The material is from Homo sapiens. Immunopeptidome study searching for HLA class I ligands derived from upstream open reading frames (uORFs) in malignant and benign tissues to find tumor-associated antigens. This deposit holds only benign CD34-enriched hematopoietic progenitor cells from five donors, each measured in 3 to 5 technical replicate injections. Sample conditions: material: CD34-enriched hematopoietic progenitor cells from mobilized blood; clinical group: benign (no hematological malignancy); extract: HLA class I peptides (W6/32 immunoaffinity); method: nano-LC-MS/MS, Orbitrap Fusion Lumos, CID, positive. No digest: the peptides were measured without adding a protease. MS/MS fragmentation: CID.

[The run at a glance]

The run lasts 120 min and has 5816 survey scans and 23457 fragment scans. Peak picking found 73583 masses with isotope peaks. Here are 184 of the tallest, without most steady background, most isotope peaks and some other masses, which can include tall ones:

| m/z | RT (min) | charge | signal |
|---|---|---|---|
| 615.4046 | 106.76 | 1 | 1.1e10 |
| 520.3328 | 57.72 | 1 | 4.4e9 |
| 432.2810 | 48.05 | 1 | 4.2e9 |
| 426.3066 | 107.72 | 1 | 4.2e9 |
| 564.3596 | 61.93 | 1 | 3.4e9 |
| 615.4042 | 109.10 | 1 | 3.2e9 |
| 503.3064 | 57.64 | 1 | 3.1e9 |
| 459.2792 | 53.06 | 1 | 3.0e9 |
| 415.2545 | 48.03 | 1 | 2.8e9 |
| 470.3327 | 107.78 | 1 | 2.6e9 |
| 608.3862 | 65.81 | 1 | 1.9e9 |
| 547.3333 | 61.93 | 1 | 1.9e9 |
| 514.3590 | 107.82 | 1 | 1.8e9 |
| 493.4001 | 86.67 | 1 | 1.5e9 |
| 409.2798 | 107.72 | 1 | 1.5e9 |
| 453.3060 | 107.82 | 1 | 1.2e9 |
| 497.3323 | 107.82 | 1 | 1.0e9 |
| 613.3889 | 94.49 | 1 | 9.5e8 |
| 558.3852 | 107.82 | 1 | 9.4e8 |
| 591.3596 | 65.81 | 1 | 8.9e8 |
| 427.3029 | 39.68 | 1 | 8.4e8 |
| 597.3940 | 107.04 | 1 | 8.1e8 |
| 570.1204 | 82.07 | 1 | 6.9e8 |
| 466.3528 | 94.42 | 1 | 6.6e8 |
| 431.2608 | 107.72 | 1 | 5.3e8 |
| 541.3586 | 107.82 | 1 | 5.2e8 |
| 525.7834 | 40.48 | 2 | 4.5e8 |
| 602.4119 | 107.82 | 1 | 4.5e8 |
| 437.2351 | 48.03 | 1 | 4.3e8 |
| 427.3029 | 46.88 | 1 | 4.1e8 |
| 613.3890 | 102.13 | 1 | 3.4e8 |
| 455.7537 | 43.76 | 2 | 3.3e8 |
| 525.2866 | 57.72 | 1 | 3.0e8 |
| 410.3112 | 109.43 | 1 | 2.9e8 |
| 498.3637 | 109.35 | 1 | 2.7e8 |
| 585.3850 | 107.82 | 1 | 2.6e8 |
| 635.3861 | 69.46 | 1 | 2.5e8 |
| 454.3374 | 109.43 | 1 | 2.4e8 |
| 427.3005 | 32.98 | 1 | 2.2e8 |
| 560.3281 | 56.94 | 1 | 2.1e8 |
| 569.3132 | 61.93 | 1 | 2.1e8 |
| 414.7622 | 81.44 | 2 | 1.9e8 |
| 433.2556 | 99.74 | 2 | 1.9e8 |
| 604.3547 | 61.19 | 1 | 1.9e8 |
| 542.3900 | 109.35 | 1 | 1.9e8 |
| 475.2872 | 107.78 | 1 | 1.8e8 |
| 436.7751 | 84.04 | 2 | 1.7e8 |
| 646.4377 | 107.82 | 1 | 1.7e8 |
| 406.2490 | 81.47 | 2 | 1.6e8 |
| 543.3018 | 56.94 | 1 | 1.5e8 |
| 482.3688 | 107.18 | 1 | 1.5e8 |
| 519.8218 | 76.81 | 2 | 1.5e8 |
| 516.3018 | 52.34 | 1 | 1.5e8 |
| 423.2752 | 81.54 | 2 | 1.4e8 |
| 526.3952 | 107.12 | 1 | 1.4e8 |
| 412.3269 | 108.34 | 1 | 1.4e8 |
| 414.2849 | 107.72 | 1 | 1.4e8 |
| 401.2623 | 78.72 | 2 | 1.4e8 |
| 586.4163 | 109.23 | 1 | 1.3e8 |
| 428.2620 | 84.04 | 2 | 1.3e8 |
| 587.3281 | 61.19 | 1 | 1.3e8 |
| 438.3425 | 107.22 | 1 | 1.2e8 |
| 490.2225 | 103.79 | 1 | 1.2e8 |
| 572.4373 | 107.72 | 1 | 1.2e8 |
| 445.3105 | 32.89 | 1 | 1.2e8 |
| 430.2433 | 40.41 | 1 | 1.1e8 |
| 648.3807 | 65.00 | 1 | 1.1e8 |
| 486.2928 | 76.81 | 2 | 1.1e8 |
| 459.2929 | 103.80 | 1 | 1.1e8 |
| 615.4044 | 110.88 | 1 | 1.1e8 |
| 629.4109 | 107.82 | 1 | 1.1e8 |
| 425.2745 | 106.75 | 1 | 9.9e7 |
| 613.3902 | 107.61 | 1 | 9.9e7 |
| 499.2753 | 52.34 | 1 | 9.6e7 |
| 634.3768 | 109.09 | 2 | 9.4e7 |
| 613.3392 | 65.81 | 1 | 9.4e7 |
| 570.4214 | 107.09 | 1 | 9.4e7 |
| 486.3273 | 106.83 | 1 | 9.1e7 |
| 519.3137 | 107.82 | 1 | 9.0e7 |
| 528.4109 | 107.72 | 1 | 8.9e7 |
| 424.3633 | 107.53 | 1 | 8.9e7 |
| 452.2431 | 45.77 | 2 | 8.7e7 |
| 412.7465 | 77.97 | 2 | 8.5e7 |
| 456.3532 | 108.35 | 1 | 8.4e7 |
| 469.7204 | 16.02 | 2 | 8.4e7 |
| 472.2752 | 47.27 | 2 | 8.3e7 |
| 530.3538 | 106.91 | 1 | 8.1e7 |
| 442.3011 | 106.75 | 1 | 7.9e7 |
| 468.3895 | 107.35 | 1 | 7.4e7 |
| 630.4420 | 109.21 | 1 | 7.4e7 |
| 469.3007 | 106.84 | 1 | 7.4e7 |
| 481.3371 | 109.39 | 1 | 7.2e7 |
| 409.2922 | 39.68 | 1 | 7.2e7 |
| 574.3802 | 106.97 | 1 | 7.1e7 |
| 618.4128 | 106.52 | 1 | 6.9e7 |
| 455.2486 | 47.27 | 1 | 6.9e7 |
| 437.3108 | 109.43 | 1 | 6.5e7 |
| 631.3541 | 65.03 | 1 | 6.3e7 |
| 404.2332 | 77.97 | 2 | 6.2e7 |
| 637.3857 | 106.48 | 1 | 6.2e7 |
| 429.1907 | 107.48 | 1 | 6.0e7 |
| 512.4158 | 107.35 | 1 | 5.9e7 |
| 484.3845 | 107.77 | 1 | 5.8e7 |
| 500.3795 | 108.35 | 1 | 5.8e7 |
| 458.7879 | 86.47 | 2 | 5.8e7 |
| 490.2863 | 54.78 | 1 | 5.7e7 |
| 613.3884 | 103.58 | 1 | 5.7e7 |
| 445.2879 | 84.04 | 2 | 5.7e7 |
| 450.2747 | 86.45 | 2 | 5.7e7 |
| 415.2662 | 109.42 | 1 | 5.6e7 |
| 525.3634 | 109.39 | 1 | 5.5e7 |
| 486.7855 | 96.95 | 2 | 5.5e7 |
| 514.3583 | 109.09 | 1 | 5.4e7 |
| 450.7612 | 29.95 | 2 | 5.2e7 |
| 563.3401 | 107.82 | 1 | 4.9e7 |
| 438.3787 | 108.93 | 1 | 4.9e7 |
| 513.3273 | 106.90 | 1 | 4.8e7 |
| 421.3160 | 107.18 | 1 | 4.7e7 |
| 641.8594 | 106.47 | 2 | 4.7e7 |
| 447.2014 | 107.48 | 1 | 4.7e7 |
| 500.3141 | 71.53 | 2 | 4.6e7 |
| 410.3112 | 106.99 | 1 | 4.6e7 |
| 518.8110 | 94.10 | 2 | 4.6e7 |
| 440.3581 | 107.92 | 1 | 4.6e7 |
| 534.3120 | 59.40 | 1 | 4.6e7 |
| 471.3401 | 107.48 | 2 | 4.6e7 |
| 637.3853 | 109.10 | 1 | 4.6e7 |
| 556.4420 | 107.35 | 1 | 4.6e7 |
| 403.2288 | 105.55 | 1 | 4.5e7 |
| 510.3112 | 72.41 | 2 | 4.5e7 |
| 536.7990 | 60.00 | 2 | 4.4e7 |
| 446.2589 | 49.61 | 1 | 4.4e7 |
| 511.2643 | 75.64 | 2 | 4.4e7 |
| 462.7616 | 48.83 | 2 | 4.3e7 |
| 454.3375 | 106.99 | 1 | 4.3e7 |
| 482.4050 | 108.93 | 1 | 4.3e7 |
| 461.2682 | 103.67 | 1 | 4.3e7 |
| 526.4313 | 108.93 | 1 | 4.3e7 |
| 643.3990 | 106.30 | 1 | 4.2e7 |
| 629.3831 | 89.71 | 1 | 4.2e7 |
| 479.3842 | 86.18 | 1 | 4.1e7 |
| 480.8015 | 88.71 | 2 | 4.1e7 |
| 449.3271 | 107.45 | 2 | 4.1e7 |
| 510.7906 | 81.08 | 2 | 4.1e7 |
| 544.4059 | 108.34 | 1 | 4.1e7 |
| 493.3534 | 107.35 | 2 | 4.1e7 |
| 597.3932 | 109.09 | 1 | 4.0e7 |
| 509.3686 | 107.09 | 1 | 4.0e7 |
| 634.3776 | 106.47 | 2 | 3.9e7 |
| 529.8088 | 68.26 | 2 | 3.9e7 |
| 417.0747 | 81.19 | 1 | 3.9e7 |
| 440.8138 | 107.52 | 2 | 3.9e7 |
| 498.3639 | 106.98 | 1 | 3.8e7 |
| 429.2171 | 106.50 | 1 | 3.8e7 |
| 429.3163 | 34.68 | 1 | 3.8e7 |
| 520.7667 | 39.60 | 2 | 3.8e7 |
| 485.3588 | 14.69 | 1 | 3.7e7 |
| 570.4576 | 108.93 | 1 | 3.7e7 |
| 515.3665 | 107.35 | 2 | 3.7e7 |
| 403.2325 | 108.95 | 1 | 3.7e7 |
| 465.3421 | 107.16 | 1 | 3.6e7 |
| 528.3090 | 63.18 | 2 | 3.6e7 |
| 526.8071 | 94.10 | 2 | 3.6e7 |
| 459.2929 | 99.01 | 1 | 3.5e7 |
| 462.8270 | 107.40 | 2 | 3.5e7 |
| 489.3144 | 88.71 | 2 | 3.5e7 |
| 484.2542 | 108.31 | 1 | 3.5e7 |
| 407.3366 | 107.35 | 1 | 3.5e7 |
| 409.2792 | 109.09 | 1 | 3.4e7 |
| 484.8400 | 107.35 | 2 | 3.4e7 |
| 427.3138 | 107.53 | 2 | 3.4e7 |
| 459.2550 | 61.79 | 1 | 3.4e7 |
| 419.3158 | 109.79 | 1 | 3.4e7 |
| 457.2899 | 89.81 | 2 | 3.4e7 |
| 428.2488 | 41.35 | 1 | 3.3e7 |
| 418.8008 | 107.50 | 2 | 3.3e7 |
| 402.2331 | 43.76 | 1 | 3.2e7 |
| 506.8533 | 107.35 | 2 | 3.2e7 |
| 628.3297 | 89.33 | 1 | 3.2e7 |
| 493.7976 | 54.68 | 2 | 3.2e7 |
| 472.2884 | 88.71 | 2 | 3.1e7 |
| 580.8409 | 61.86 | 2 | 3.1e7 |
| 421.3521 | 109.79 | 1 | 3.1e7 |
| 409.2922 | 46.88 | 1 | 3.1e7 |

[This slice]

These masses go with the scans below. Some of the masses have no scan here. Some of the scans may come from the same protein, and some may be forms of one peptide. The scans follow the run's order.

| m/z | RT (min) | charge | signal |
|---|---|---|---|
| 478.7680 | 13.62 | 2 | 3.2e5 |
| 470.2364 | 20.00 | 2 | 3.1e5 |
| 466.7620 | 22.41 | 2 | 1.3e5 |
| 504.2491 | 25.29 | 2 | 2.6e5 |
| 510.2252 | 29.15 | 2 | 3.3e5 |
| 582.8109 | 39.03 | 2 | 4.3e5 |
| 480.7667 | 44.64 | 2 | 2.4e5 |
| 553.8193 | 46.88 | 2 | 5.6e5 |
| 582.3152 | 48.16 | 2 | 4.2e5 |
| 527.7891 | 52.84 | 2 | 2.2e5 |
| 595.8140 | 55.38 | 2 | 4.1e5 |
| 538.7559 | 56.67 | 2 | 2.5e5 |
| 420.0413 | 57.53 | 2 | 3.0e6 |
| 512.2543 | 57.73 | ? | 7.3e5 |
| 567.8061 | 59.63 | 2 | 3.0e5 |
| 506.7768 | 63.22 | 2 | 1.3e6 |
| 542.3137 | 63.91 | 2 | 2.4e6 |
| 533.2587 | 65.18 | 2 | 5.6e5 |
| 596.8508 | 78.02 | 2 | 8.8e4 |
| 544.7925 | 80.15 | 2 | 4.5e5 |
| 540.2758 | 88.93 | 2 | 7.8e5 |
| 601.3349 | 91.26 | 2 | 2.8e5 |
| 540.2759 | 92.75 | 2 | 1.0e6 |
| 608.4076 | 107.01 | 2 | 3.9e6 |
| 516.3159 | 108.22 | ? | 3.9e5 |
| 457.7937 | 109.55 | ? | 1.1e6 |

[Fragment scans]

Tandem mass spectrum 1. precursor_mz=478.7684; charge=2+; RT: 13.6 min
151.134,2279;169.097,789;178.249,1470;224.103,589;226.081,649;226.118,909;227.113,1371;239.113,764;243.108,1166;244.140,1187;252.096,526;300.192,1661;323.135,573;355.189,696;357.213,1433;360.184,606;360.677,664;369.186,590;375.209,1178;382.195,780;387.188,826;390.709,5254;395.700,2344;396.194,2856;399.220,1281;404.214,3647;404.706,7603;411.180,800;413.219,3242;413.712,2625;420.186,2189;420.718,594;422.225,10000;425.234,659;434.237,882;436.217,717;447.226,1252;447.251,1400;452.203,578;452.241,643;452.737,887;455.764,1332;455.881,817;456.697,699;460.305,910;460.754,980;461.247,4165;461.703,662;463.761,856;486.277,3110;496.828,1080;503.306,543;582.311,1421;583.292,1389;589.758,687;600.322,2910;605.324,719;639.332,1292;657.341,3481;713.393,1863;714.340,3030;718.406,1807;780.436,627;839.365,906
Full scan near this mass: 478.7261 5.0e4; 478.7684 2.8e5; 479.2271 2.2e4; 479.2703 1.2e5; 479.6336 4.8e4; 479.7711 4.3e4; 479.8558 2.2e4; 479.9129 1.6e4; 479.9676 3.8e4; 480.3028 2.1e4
Ions assigned:
300.192,y3+
357.213,y4+
713.393,y7+
244.140,b2+
486.277,b4+
600.322,b5+
657.341,b6+
413.219,b8++
227.113,b2-NH3+
582.311,b5-H2O+
583.292,b5-NH3+
639.332,b6-H2O+
369.186,b7-NH3++
404.214,b8-H2O++
404.706,b8-NH3++
226.118,internal GPA
Best hit: SRNKNGPAL
Est. probability: 0.99
Other possibilities: none
Protein: RNA-binding E3 ubiquitin-protein ligase MEX3C (MEX3C, Q5U5Q3)

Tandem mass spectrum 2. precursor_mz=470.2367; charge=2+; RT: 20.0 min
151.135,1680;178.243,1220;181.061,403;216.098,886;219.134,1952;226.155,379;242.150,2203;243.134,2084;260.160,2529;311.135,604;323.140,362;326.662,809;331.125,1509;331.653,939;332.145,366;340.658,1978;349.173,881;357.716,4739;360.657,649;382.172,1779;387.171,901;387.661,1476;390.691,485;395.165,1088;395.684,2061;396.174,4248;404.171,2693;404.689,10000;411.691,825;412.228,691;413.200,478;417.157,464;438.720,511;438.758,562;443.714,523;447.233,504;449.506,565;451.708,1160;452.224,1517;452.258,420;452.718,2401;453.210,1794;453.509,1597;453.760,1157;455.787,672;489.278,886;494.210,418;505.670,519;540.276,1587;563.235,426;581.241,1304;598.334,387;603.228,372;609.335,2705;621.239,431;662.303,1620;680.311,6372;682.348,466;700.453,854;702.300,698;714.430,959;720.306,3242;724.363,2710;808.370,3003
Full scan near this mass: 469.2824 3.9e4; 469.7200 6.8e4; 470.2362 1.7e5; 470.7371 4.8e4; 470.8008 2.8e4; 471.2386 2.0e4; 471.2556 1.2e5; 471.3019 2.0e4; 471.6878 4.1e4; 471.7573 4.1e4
Ions assigned:
260.160,y2+
494.210,b5+
581.241,b6+
680.311,b7+
340.658,b7++
808.370,b8+
404.689,b8++
242.150,y2-H2O+
243.134,y2-NH3+
563.235,b6-H2O+
662.303,b7-H2O+
331.653,b7-H2O++
332.145,b7-NH3++
395.684,b8-H2O++
396.174,b8-NH3++
Best hit: NHQGGSVQL
Est. probability: 0.99
Other possibilities: none
Protein: Metastasis-associated in colon cancer protein 1 (MACC1, Q6ZN28)

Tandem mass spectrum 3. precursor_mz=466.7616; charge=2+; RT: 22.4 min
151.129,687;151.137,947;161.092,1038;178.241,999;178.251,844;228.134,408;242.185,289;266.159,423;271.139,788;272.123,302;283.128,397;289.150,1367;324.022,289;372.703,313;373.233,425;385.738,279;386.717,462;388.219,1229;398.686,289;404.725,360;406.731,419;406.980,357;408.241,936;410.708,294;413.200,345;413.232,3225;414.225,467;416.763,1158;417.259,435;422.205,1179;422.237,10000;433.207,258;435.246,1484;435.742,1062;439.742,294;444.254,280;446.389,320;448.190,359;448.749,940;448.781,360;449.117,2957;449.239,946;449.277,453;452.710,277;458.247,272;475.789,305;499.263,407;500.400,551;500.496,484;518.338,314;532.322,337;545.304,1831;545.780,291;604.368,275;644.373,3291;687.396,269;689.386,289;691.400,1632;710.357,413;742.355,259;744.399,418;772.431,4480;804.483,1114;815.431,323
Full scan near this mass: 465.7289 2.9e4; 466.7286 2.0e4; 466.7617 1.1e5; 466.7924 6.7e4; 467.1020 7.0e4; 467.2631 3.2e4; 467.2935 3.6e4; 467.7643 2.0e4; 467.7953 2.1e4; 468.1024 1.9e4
Ions assigned:
161.092,y2+
289.150,y3+
388.219,y4+
689.386,y7+
545.304,b5+
644.373,b6+
772.431,b7+
386.717,b7++
422.237,b8++
271.139,y3-H2O+
272.123,y3-NH3+
413.232,b8-H2O++
458.247,precursor-NH3++
228.134,internal VQ
Best hit: SRTSIVQAA
Est. probability: 0.99
Other possibilities: none
Protein: PDZ and LIM domain protein 7 (PDLIM7, Q9NR12)

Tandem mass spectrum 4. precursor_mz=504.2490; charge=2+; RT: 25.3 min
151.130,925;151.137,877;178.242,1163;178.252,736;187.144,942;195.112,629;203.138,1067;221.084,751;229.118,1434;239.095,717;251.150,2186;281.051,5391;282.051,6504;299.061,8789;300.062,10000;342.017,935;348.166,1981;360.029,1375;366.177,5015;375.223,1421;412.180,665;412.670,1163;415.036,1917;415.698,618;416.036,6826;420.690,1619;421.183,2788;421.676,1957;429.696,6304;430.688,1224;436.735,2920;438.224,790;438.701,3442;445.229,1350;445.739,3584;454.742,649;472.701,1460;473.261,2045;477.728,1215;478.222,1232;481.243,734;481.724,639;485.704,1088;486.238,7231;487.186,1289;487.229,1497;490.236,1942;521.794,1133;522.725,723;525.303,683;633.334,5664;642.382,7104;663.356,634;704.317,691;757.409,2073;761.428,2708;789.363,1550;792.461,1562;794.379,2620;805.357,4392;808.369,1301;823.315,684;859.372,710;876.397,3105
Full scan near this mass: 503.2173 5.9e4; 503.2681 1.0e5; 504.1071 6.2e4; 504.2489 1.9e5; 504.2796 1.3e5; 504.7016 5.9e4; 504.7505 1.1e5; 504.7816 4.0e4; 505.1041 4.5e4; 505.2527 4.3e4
Ions assigned:
203.138,y2+
704.317,b6+
805.357,b7+
876.397,b8+
438.701,b8++
859.372,b8-NH3+
429.696,b8-H2O++
Best hit: FRDNNGTAL
Est. probability: 0.90
Other possibilities: none
Protein: Inositol polyphosphate-5-phosphatase A (INPP5A, Q14642)
Probably co-isolated: HLDPAVKEV [z=2] - b2+ 251.150, b3+ 366.177, y3+ 375.223, b6+ 633.334, y6+ 642.382, y7+ 757.409, b7+ 761.428

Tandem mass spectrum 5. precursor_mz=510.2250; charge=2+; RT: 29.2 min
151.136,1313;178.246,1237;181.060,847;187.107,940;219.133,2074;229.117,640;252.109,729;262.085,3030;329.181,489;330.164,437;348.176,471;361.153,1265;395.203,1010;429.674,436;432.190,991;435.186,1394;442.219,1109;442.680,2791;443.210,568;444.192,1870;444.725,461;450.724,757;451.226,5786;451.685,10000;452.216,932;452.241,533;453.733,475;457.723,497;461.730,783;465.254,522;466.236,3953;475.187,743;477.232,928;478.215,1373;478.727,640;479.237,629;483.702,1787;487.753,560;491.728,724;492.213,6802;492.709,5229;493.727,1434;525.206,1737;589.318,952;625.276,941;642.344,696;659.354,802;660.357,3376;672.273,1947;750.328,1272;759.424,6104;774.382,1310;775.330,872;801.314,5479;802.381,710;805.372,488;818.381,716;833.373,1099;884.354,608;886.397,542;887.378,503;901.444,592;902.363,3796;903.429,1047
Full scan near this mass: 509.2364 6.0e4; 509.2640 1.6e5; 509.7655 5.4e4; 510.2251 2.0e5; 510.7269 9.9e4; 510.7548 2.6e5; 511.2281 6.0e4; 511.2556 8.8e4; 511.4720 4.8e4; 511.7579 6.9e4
Ions assigned:
219.133,y2+
348.176,y3+
252.109,b2+
525.206,b5+
672.273,b6+
801.314,b7+
902.363,b8+
451.685,b8++
330.164,y3-H2O+
477.232,y4-H2O+
750.328,y7-H2O+
884.354,b8-H2O+
442.680,b8-H2O++
Best hit: NHSADFETV
Est. probability: 0.99
Other possibilities: none
Protein: Actin-related protein 2 (ACTR2, P61160)

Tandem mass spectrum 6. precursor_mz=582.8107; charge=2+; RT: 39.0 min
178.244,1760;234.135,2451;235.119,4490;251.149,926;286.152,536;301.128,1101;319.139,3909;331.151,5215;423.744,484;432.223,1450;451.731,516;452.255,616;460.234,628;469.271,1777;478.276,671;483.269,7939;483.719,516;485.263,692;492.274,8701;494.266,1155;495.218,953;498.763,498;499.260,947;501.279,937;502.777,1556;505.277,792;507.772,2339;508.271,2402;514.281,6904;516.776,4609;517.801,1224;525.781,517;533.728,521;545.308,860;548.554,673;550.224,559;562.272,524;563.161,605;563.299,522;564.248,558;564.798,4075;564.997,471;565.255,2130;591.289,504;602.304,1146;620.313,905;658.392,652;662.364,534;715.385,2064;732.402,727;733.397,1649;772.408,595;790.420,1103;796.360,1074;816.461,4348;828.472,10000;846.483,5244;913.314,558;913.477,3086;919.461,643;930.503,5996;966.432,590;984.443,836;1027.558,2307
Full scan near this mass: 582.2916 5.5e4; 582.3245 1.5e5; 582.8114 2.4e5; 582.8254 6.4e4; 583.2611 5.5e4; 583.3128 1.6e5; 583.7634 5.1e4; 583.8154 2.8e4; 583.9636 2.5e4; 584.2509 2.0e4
Ions assigned:
319.139,y2+
432.223,y3+
545.308,y4+
658.392,y5+
816.461,y7+
930.503,y8+
1027.558,y9+
514.281,y9++
235.119,b2+
620.313,b6+
733.397,b7+
846.483,b8+
423.744,b8++
492.274,b9++
301.128,y2-H2O+
913.477,y8-NH3+
505.277,y9-H2O++
331.151,b3-H2O+
602.304,b6-H2O+
715.385,b7-H2O+
828.472,b8-H2O+
483.269,b9-H2O++
251.149,internal LH
Best hit: HPNSAIILHY
Est. probability: 0.99
Other possibilities: none
Protein: CCR4-NOT transcription complex subunit 1 (CNOT1, A5YKK6)

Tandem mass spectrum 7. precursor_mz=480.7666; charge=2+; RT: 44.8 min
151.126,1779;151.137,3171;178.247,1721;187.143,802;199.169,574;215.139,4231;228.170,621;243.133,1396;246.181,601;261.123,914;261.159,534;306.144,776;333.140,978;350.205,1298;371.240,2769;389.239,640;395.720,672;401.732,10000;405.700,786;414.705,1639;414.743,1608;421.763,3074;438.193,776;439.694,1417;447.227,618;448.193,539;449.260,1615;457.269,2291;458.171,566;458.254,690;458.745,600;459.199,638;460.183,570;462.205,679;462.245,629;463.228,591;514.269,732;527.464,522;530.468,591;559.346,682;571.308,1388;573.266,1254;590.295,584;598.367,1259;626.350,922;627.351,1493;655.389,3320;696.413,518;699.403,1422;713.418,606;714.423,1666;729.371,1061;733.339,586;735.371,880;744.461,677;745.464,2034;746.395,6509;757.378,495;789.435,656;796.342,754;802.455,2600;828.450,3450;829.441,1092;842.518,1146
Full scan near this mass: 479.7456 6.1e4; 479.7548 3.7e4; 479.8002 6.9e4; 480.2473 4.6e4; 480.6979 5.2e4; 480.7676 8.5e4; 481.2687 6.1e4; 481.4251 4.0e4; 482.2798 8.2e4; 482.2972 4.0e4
Ions assigned:
215.139,y2+
371.240,y3+
598.367,y5+
655.389,y6+
802.455,y7+
401.732,y7++
306.144,b3+
590.295,b6+
746.395,b7+
459.199,b5-H2O+
460.183,b5-NH3+
573.266,b6-NH3+
729.371,b7-NH3+
Best hit: SAFGNLRPV
Est. probability: 0.99
Other possibilities: none
Protein: Integrin alpha-M (ITGAM, P11215)

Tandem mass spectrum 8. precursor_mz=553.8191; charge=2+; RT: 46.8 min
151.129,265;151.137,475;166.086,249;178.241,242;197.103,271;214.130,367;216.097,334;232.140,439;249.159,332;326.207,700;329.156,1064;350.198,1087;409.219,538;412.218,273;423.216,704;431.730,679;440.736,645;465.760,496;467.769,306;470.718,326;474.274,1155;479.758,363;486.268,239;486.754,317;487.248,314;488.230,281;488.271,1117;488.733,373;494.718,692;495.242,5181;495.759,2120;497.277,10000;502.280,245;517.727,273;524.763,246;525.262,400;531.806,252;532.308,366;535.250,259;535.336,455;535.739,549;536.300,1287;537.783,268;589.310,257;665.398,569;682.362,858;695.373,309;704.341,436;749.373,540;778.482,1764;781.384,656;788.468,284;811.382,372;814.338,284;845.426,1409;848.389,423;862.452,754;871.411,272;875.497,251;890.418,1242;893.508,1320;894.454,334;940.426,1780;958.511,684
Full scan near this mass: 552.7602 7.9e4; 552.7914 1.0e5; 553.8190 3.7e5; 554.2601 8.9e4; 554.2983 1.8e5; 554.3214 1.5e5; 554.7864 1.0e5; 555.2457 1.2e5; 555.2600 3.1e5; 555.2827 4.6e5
Ions assigned:
665.398,y5+
778.482,y6+
893.508,y7+
214.130,b2+
329.156,b3+
350.198,b6++
862.452,b7+
431.730,b7++
488.271,b8++
875.497,y7-H2O+
197.103,b2-NH3+
682.362,b6-NH3+
845.426,b7-NH3+
423.216,b7-NH3++
958.511,b8-NH3+
479.758,b8-NH3++
486.268,internal RDIT
Best hit: GRDITRYLI
Est. probability: 0.99
Other possibilities: none
Protein: Actin-related protein 2 (ACTR2, P61160)

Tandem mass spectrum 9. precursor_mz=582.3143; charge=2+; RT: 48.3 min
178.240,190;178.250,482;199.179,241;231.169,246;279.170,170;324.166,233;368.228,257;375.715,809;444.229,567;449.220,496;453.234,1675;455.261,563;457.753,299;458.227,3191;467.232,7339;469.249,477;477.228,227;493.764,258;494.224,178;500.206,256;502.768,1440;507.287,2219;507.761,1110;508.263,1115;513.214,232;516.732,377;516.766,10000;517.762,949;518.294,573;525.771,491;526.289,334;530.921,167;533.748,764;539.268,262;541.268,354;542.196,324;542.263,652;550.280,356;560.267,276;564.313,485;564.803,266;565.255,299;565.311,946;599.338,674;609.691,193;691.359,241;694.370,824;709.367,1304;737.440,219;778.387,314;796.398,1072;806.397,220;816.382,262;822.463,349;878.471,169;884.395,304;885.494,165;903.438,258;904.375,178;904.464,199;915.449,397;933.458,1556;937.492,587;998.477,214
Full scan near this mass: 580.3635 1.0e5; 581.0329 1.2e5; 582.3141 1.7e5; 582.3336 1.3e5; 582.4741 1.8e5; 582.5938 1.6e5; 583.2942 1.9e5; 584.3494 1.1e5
Ions assigned:
231.169,y2+
368.228,y3+
455.261,y4+
878.471,y7+
709.367,b5+
796.398,b6+
933.458,b7+
467.232,b7++
516.766,b8++
691.359,b5-H2O+
778.387,b6-H2O+
915.449,b7-H2O+
458.227,b7-H2O++
507.761,b8-H2O++
324.166,internal SHV
508.263,b8-H2O++ M+1
Best hit: ERYFISHVL
Est. probability: 0.99
Other possibilities: none
Protein: Ribonucleoside-diphosphate reductase subunit M2 (RRM2, P31350)

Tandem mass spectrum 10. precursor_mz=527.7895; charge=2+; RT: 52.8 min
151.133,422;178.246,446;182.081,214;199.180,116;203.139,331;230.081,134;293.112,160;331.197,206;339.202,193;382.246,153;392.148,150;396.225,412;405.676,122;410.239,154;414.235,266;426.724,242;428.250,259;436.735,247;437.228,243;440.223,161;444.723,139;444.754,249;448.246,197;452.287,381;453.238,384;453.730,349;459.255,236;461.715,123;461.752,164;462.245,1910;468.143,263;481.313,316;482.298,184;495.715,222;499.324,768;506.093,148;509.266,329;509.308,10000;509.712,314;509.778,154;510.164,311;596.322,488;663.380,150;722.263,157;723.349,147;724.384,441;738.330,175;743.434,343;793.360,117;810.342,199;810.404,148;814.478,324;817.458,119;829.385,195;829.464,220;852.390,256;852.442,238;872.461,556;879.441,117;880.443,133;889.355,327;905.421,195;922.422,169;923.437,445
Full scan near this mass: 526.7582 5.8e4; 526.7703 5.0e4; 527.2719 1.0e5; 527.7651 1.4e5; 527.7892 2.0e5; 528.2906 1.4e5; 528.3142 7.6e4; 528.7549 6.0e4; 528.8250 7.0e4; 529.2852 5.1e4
Ions assigned:
203.139,y2+
331.197,y3+
459.255,y4+
596.322,b5+
724.384,b6+
852.442,b7+
426.724,b7++
462.245,b8++
453.238,b8-H2O++
453.730,b8-NH3++
Best hit: ITHIMQQAL
Est. probability: 0.55
Other possibilities: MHTLLQQAL (0.10); other (0.35)
More than one peptide fits the precursor and some of the fragments.

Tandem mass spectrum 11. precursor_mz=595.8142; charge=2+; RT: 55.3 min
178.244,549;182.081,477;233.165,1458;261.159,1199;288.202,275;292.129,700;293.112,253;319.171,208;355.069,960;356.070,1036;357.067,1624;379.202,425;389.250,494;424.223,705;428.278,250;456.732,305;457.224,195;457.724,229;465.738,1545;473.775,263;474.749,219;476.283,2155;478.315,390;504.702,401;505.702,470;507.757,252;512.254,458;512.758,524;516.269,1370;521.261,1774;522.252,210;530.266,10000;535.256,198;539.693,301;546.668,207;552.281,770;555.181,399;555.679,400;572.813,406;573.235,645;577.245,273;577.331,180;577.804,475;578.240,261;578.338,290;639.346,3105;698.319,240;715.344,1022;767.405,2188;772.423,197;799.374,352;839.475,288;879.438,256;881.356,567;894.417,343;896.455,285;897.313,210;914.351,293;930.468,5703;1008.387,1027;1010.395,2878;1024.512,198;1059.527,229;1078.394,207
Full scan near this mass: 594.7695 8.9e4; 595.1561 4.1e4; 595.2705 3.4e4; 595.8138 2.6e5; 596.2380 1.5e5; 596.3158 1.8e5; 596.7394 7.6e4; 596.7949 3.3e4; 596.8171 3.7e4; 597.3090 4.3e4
Ions assigned:
288.202,y2+
389.250,y3+
476.283,y4+
639.346,y5+
767.405,y6+
930.468,y7+
465.738,y7++
261.159,b2+
424.223,b3+
552.281,b4+
715.344,b5+
1059.527,b8+
530.266,b8++
456.732,y7-H2O++
457.224,y7-NH3++
535.256,b4-NH3+
698.319,b5-NH3+
521.261,b8-H2O++
233.165,a2+
292.129,internal YQ
Best hit: FLYQYSTRL
Est. probability: 0.99
Other possibilities: none
Protein: Derlin-1 (DERL1, Q9BUN8)

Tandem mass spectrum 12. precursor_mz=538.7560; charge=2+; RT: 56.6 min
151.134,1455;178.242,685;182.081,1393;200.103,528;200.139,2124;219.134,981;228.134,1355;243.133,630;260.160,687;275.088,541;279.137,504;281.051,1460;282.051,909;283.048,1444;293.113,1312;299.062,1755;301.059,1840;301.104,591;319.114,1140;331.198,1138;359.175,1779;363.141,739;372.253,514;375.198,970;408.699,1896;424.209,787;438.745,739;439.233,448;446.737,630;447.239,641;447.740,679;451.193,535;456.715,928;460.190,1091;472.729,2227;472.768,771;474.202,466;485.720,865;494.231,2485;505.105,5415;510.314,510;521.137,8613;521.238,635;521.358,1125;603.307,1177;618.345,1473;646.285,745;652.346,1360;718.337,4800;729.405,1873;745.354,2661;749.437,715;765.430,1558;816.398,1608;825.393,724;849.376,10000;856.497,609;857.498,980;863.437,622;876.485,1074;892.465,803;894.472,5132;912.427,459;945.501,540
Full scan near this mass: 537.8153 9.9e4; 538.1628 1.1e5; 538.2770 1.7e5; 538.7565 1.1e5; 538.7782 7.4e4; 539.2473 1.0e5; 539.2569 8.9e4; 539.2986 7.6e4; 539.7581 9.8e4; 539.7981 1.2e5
Ions assigned:
375.198,y3+
603.307,y5+
718.337,y6+
849.376,y7+
228.134,b2+
359.175,b3+
474.202,b4+
494.231,b8++
472.729,y8-H2O++
485.720,b8-NH3++
200.139,a2+
Best hit: NLMDDIERA
Est. probability: 0.99
Other possibilities: none
Protein: T-complex protein 1 subunit theta (CCT8, P50990)

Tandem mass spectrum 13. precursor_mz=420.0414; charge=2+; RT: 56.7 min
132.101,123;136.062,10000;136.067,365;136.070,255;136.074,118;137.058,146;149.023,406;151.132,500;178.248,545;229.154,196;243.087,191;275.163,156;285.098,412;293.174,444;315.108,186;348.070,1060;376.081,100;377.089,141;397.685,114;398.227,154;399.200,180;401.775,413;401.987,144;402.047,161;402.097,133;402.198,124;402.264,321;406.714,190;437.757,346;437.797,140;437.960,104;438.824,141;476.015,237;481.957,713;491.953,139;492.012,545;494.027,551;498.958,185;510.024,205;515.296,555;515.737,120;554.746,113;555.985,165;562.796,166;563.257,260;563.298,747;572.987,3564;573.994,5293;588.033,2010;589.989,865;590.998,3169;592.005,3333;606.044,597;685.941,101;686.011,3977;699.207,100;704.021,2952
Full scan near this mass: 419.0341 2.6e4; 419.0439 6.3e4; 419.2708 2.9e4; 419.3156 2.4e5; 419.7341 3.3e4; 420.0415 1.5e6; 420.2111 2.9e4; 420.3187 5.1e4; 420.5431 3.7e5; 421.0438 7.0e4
Ions assigned: nothing assigned
Best hit: unidentified

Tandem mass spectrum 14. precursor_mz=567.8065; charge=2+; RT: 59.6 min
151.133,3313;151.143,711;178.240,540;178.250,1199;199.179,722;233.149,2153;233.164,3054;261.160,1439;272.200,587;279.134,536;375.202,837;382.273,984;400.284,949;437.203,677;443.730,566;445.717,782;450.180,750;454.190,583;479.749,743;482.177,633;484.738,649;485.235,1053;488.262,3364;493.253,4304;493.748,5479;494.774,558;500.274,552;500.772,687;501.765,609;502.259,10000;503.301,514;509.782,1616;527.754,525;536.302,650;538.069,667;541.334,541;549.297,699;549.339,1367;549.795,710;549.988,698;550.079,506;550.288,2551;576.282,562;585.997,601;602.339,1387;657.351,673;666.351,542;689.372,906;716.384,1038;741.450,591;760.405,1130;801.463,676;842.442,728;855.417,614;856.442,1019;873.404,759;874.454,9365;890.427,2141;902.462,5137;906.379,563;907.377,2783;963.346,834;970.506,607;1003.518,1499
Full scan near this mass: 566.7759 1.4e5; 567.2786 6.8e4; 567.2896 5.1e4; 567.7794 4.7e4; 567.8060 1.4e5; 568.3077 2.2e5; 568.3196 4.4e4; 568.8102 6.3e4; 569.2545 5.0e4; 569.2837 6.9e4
Ions assigned:
233.149,y2+
689.372,y5+
760.405,y6+
874.454,y7+
261.160,b2+
375.202,b3+
602.339,b5+
716.384,b6+
902.462,b7+
1003.518,b8+
502.259,b8++
856.442,y7-H2O+
970.506,y8-NH3+
493.253,b8-H2O++
493.748,b8-NH3++
233.164,a2+
Best hit: FINARNWTL
Est. probability: 0.99
Other possibilities: none
Protein: Phosphoribosylformylglycinamidine synthase (PFAS, O15067)

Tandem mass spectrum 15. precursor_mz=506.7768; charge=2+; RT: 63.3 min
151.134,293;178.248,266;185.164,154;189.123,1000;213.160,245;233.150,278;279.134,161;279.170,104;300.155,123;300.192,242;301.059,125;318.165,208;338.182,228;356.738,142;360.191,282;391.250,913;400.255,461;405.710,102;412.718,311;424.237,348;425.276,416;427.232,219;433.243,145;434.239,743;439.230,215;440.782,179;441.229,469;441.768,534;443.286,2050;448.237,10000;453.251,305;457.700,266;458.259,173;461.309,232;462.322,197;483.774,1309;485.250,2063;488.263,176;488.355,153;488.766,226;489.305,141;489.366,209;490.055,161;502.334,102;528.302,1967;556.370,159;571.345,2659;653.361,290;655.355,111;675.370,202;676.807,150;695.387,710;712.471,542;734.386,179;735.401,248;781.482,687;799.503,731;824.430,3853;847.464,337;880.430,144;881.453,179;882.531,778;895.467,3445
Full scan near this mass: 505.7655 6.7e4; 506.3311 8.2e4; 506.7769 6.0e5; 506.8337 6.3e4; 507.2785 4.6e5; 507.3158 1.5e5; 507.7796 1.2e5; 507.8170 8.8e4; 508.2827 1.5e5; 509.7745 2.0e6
Ions assigned:
189.123,y2+
318.165,y3+
528.302,y5+
675.370,y6+
338.182,b3+
485.250,b4+
695.387,b6+
824.430,b7+
412.718,b7++
895.467,b8+
448.237,b8++
300.155,y3-H2O+
439.230,b8-H2O++
Best hit: SHLFPLEAV
Est. probability: 0.99
Other possibilities: none
Protein: Membrane-bound acylglycerophosphatidylinositol O-acyltransferase MBOAT7 (MBOAT7, Q96N66)
Probably co-isolated: KLSEIPLTL [z=2] - y2+ 233.150, y4+ 443.286, b4+ 458.259, y5+ 556.370, b5+ 571.345, b7+ 781.482, b8+ 882.531

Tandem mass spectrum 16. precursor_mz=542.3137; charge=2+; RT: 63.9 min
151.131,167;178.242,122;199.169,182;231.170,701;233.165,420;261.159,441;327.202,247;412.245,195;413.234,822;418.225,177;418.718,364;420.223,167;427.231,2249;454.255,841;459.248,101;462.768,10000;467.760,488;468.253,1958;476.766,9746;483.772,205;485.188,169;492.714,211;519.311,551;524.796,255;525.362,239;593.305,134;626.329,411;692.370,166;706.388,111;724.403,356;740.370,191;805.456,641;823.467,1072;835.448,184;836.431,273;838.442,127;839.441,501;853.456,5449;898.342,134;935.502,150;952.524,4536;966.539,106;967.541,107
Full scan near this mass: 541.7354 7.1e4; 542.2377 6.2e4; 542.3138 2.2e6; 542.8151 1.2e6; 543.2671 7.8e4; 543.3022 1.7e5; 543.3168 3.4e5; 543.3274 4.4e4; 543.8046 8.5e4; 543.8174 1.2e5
Ions assigned:
231.170,y2+
724.403,y6+
823.467,y7+
261.159,b2+
626.329,b5+
740.370,b6+
853.456,b7+
427.231,b7++
952.524,b8+
476.766,b8++
706.388,y6-H2O+
805.456,y7-H2O+
835.448,b7-H2O+
836.431,b7-NH3+
418.225,b7-H2O++
418.718,b7-NH3++
935.502,b8-NH3+
467.760,b8-H2O++
468.253,b8-NH3++
233.165,a2+
327.202,internal NLV
Best hit: FLVEHNLVL
Est. probability: 0.99
Other possibilities: none
Protein: Lysine-specific demethylase 3A (KDM3A, Q9Y4C1)

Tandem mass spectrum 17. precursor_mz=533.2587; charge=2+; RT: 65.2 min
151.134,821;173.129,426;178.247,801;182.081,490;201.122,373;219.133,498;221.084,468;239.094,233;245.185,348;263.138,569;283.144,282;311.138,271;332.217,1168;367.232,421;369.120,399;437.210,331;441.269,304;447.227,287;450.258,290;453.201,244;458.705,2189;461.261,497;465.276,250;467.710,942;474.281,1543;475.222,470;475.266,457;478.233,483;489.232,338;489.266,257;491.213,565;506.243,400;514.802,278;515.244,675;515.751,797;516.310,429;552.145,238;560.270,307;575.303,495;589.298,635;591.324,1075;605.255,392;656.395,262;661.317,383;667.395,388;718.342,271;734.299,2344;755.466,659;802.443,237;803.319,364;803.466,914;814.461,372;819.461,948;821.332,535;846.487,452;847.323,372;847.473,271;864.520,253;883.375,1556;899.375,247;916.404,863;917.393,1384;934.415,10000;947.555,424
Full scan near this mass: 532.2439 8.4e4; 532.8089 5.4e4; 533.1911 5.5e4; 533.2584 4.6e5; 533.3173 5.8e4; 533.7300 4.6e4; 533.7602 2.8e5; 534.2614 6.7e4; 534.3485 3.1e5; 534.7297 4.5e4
Ions assigned:
245.185,y2+
332.217,y3+
461.261,y4+
575.303,y5+
491.213,b4+
605.255,b5+
734.299,b6+
821.332,b7+
934.415,b8+
803.319,b7-H2O+
916.404,b8-H2O+
917.393,b8-NH3+
173.129,internal SL-CO
201.122,internal SL
Best hit: VFDENESLL
Est. probability: 0.99
Other possibilities: none
Protein: Ceruloplasmin (CP, P00450)

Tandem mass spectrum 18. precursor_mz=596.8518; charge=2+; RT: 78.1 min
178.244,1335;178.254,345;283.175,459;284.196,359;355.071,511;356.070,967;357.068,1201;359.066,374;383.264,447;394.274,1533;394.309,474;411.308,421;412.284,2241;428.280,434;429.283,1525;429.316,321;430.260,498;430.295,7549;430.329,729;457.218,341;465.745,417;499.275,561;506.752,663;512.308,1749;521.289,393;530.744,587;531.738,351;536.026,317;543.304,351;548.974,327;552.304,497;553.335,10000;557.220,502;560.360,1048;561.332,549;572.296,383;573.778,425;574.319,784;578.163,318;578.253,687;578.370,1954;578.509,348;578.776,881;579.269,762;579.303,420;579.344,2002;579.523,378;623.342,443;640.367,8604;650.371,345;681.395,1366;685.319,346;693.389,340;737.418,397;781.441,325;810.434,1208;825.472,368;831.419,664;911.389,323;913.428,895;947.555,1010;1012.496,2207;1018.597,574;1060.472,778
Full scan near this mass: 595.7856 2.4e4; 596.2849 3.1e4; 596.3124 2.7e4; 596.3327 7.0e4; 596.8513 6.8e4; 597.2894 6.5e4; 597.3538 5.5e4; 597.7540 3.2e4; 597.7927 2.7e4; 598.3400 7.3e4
Ions assigned:
553.335,y6+
681.395,y7+
810.434,y8+
284.196,b3+
383.264,b4+
512.308,b5+
640.367,b6+
737.418,b7+
947.555,b9+
1018.597,b10+
623.342,b6-NH3+
Best hit: GLLVEQPPLAGV
Est. probability: 0.99
Other possibilities: none
Protein: Nuclear factor of activated T-cells, cytoplasmic 2 (NFATC2, Q13469)

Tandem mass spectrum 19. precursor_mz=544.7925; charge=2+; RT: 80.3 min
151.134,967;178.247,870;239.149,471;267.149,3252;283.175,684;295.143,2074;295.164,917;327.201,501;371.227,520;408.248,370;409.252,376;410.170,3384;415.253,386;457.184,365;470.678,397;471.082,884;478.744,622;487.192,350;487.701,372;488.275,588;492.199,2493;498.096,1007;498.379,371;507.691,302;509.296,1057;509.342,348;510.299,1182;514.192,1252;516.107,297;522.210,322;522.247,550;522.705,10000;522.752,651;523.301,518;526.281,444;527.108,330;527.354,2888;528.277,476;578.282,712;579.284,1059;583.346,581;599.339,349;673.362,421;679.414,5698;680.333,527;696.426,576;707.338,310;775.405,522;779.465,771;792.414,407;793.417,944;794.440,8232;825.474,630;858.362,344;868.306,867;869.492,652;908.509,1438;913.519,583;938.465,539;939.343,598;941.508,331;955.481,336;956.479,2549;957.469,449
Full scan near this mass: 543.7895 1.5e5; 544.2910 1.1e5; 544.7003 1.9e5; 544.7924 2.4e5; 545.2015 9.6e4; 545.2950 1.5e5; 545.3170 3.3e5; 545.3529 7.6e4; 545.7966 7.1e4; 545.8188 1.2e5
Ions assigned:
679.414,y6+
794.440,y7+
941.508,y8+
295.143,b2+
410.170,b3+
707.338,b6+
267.149,a2+
Best hit: FFDPSLLHL
Est. probability: 0.99
Other possibilities: none
Protein: GPI-anchor transamidase component PIGS (PIGS, Q96S52)
Probably co-isolated: ALTEYTLYL [z=2] - y2+ 295.164, y3+ 408.248, y4+ 509.296, b5+ 578.282, b7+ 792.414, b8+ 955.481

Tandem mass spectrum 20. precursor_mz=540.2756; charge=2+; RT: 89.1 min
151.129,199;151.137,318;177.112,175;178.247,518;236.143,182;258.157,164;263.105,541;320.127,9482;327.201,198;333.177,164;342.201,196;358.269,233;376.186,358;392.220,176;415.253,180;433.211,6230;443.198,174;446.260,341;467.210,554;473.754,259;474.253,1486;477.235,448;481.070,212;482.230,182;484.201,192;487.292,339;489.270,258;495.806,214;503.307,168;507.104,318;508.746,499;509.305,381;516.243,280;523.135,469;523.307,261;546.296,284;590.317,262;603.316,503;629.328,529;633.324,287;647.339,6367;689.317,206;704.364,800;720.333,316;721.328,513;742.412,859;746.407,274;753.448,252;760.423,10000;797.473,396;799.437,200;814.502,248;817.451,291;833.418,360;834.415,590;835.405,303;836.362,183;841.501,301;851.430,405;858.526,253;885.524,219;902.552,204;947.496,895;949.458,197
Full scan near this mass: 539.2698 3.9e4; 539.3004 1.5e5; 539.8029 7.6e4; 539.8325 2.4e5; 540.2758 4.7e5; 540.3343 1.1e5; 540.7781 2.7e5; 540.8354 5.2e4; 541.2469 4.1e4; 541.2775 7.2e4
Ions assigned:
263.105,y2+
320.127,y3+
433.211,y4+
546.296,y5+
603.316,y6+
704.364,y7+
851.430,y8+
376.186,b3+
477.235,b4+
647.339,b6+
760.423,b7+
817.451,b8+
833.418,y8-H2O+
516.243,b5-H2O+
629.328,b6-H2O+
742.412,b7-H2O+
799.437,b8-H2O+
Best hit: DIFTGLIGPM(ox)
Est. probability: 0.99
Other possibilities: none
Protein: Ceruloplasmin (CP, P00450)

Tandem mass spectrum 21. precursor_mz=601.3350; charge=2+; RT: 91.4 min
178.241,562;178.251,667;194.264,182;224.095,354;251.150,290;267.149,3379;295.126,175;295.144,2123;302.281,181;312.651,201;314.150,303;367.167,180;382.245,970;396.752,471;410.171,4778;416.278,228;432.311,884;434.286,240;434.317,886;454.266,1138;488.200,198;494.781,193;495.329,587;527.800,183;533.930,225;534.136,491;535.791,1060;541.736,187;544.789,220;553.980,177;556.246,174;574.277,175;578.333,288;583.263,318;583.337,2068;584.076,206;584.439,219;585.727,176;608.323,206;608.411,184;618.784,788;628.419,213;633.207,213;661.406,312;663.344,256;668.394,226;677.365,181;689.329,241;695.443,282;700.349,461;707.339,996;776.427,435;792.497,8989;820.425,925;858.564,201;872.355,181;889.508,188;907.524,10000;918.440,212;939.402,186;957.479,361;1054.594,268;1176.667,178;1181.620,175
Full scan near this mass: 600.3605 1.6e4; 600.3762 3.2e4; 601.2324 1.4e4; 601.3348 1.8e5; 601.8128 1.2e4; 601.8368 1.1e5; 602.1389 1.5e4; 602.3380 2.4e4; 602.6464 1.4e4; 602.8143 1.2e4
Relative to scan 19, the neutral mass is about 113.09 Da heavier. Shared peaks include that scan's b2+, b3+ and b6+. Moved by the same mass: that scan's y6+ to 792.497 (y7+ here), y7+ to 907.524 (y8+ here), y8+ to 1054.594 (y9+ here).
Ions assigned:
382.245,y3+
495.329,y4+
608.411,y5+
695.443,y6+
792.497,y7+
396.752,y7++
907.524,y8+
454.266,y8++
1054.594,y9+
527.800,y9++
295.144,b2+
410.171,b3+
707.339,b6+
820.425,b7+
957.479,b8+
535.791,b9++
889.508,y8-H2O+
689.329,b6-H2O+
267.149,a2+
251.150,internal LH
661.406,internal PSLLHL
Best hit: FFDPSLLHLL
Est. probability: 0.99
Other possibilities: none
Protein: GPI-anchor transamidase component PIGS (PIGS, Q96S52)

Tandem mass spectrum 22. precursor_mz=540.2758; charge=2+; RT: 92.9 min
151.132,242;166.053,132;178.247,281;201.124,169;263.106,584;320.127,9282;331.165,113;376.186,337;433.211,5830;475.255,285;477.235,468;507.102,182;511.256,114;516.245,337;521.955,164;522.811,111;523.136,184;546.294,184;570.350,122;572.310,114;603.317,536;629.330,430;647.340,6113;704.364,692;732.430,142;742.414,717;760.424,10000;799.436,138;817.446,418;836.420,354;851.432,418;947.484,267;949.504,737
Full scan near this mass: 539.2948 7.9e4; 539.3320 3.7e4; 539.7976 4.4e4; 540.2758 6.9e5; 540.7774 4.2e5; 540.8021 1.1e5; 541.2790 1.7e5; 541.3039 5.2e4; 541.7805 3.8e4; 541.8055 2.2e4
The same precursor as scan 20, but 4 min later. The peaks in common include scan 20's b8+, y2+, y3+, y4+, y5+, y6+, y7+ and y8+.
Ions assigned:
166.053,y1+
263.106,y2+
320.127,y3+
433.211,y4+
546.294,y5+
603.317,y6+
704.364,y7+
851.432,y8+
376.186,b3+
477.235,b4+
647.340,b6+
760.424,b7+
817.446,b8+
516.245,b5-H2O+
629.330,b6-H2O+
742.414,b7-H2O+
799.436,b8-H2O+
201.124,a2+
732.430,a7+
Best hit: DIFTGLIGPM(ox)
Est. probability: 0.99
Other possibilities: none
Protein: Ceruloplasmin (CP, P00450)

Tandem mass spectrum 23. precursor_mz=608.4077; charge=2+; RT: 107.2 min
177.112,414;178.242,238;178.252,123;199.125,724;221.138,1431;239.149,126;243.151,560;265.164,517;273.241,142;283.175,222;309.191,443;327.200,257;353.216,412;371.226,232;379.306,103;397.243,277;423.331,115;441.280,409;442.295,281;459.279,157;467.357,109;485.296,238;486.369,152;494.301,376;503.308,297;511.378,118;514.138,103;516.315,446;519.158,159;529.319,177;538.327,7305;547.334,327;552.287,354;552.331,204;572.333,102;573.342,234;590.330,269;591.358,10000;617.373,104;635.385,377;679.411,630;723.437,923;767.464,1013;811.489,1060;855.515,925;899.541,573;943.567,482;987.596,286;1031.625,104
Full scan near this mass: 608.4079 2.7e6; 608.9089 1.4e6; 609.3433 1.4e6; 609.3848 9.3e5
Ions assigned: nothing assigned
Best hit: unassigned

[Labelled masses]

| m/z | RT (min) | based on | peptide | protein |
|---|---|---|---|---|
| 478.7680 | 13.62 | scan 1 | SRNKNGPAL | MEX3C |
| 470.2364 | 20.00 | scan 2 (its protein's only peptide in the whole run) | NHQGGSVQL | MACC1 (rests on one peptide) |
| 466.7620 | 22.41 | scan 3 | SRTSIVQAA | PDLIM7 |
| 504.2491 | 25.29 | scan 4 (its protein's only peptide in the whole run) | FRDNNGTAL | INPP5A (rests on one peptide) |
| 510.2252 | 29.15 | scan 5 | NHSADFETV | ACTR2 |
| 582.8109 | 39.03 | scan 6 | HPNSAIILHY | CNOT1 |
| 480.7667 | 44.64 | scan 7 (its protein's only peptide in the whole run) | SAFGNLRPV | ITGAM (rests on one peptide) |
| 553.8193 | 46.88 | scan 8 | GRDITRYLI | ACTR2 |
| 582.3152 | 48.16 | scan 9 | ERYFISHVL | RRM2 |
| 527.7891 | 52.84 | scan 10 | ITHIMQQAL (uncertain) | - |
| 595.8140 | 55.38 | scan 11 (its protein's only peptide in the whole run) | FLYQYSTRL | DERL1 (rests on one peptide) |
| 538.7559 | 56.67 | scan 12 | NLMDDIERA | CCT8 |
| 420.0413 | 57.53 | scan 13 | unassigned | - |
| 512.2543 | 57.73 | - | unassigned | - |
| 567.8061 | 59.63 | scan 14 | FINARNWTL | PFAS |
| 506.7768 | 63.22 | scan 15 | SHLFPLEAV | MBOAT7 |
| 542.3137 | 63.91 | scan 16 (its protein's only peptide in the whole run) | FLVEHNLVL | KDM3A (rests on one peptide) |
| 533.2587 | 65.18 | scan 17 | VFDENESLL | CP |
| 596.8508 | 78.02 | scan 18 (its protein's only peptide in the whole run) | GLLVEQPPLAGV | NFATC2 (rests on one peptide) |
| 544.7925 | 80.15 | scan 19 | FFDPSLLHL | PIGS |
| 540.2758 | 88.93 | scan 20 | DIFTGLIGPM(ox) | CP |
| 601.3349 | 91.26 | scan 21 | FFDPSLLHLL | PIGS |
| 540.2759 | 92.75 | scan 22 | DIFTGLIGPM(ox) | CP |
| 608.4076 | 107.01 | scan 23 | probably a PEG-type polymer or detergent, in a series 44.026 Da apart in neutral mass | - |
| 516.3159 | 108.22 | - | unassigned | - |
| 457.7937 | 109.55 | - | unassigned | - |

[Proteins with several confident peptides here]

- Scans 5 and 8: 2 peptides of Actin-related protein 2 (ACTR2, P61160). These scans cover residues 186-194 and 205-213 of its 394 residues.
- Scans 17, 20 and 22: 2 peptides of Ceruloplasmin (CP, P00450). These scans cover residues 548-557 and 584-592 of its 1065 residues.
- Scans 19 and 21: 2 peptides of GPI-anchor transamidase component PIGS (PIGS, Q96S52). These scans cover residues 502-511 of its 555 residues.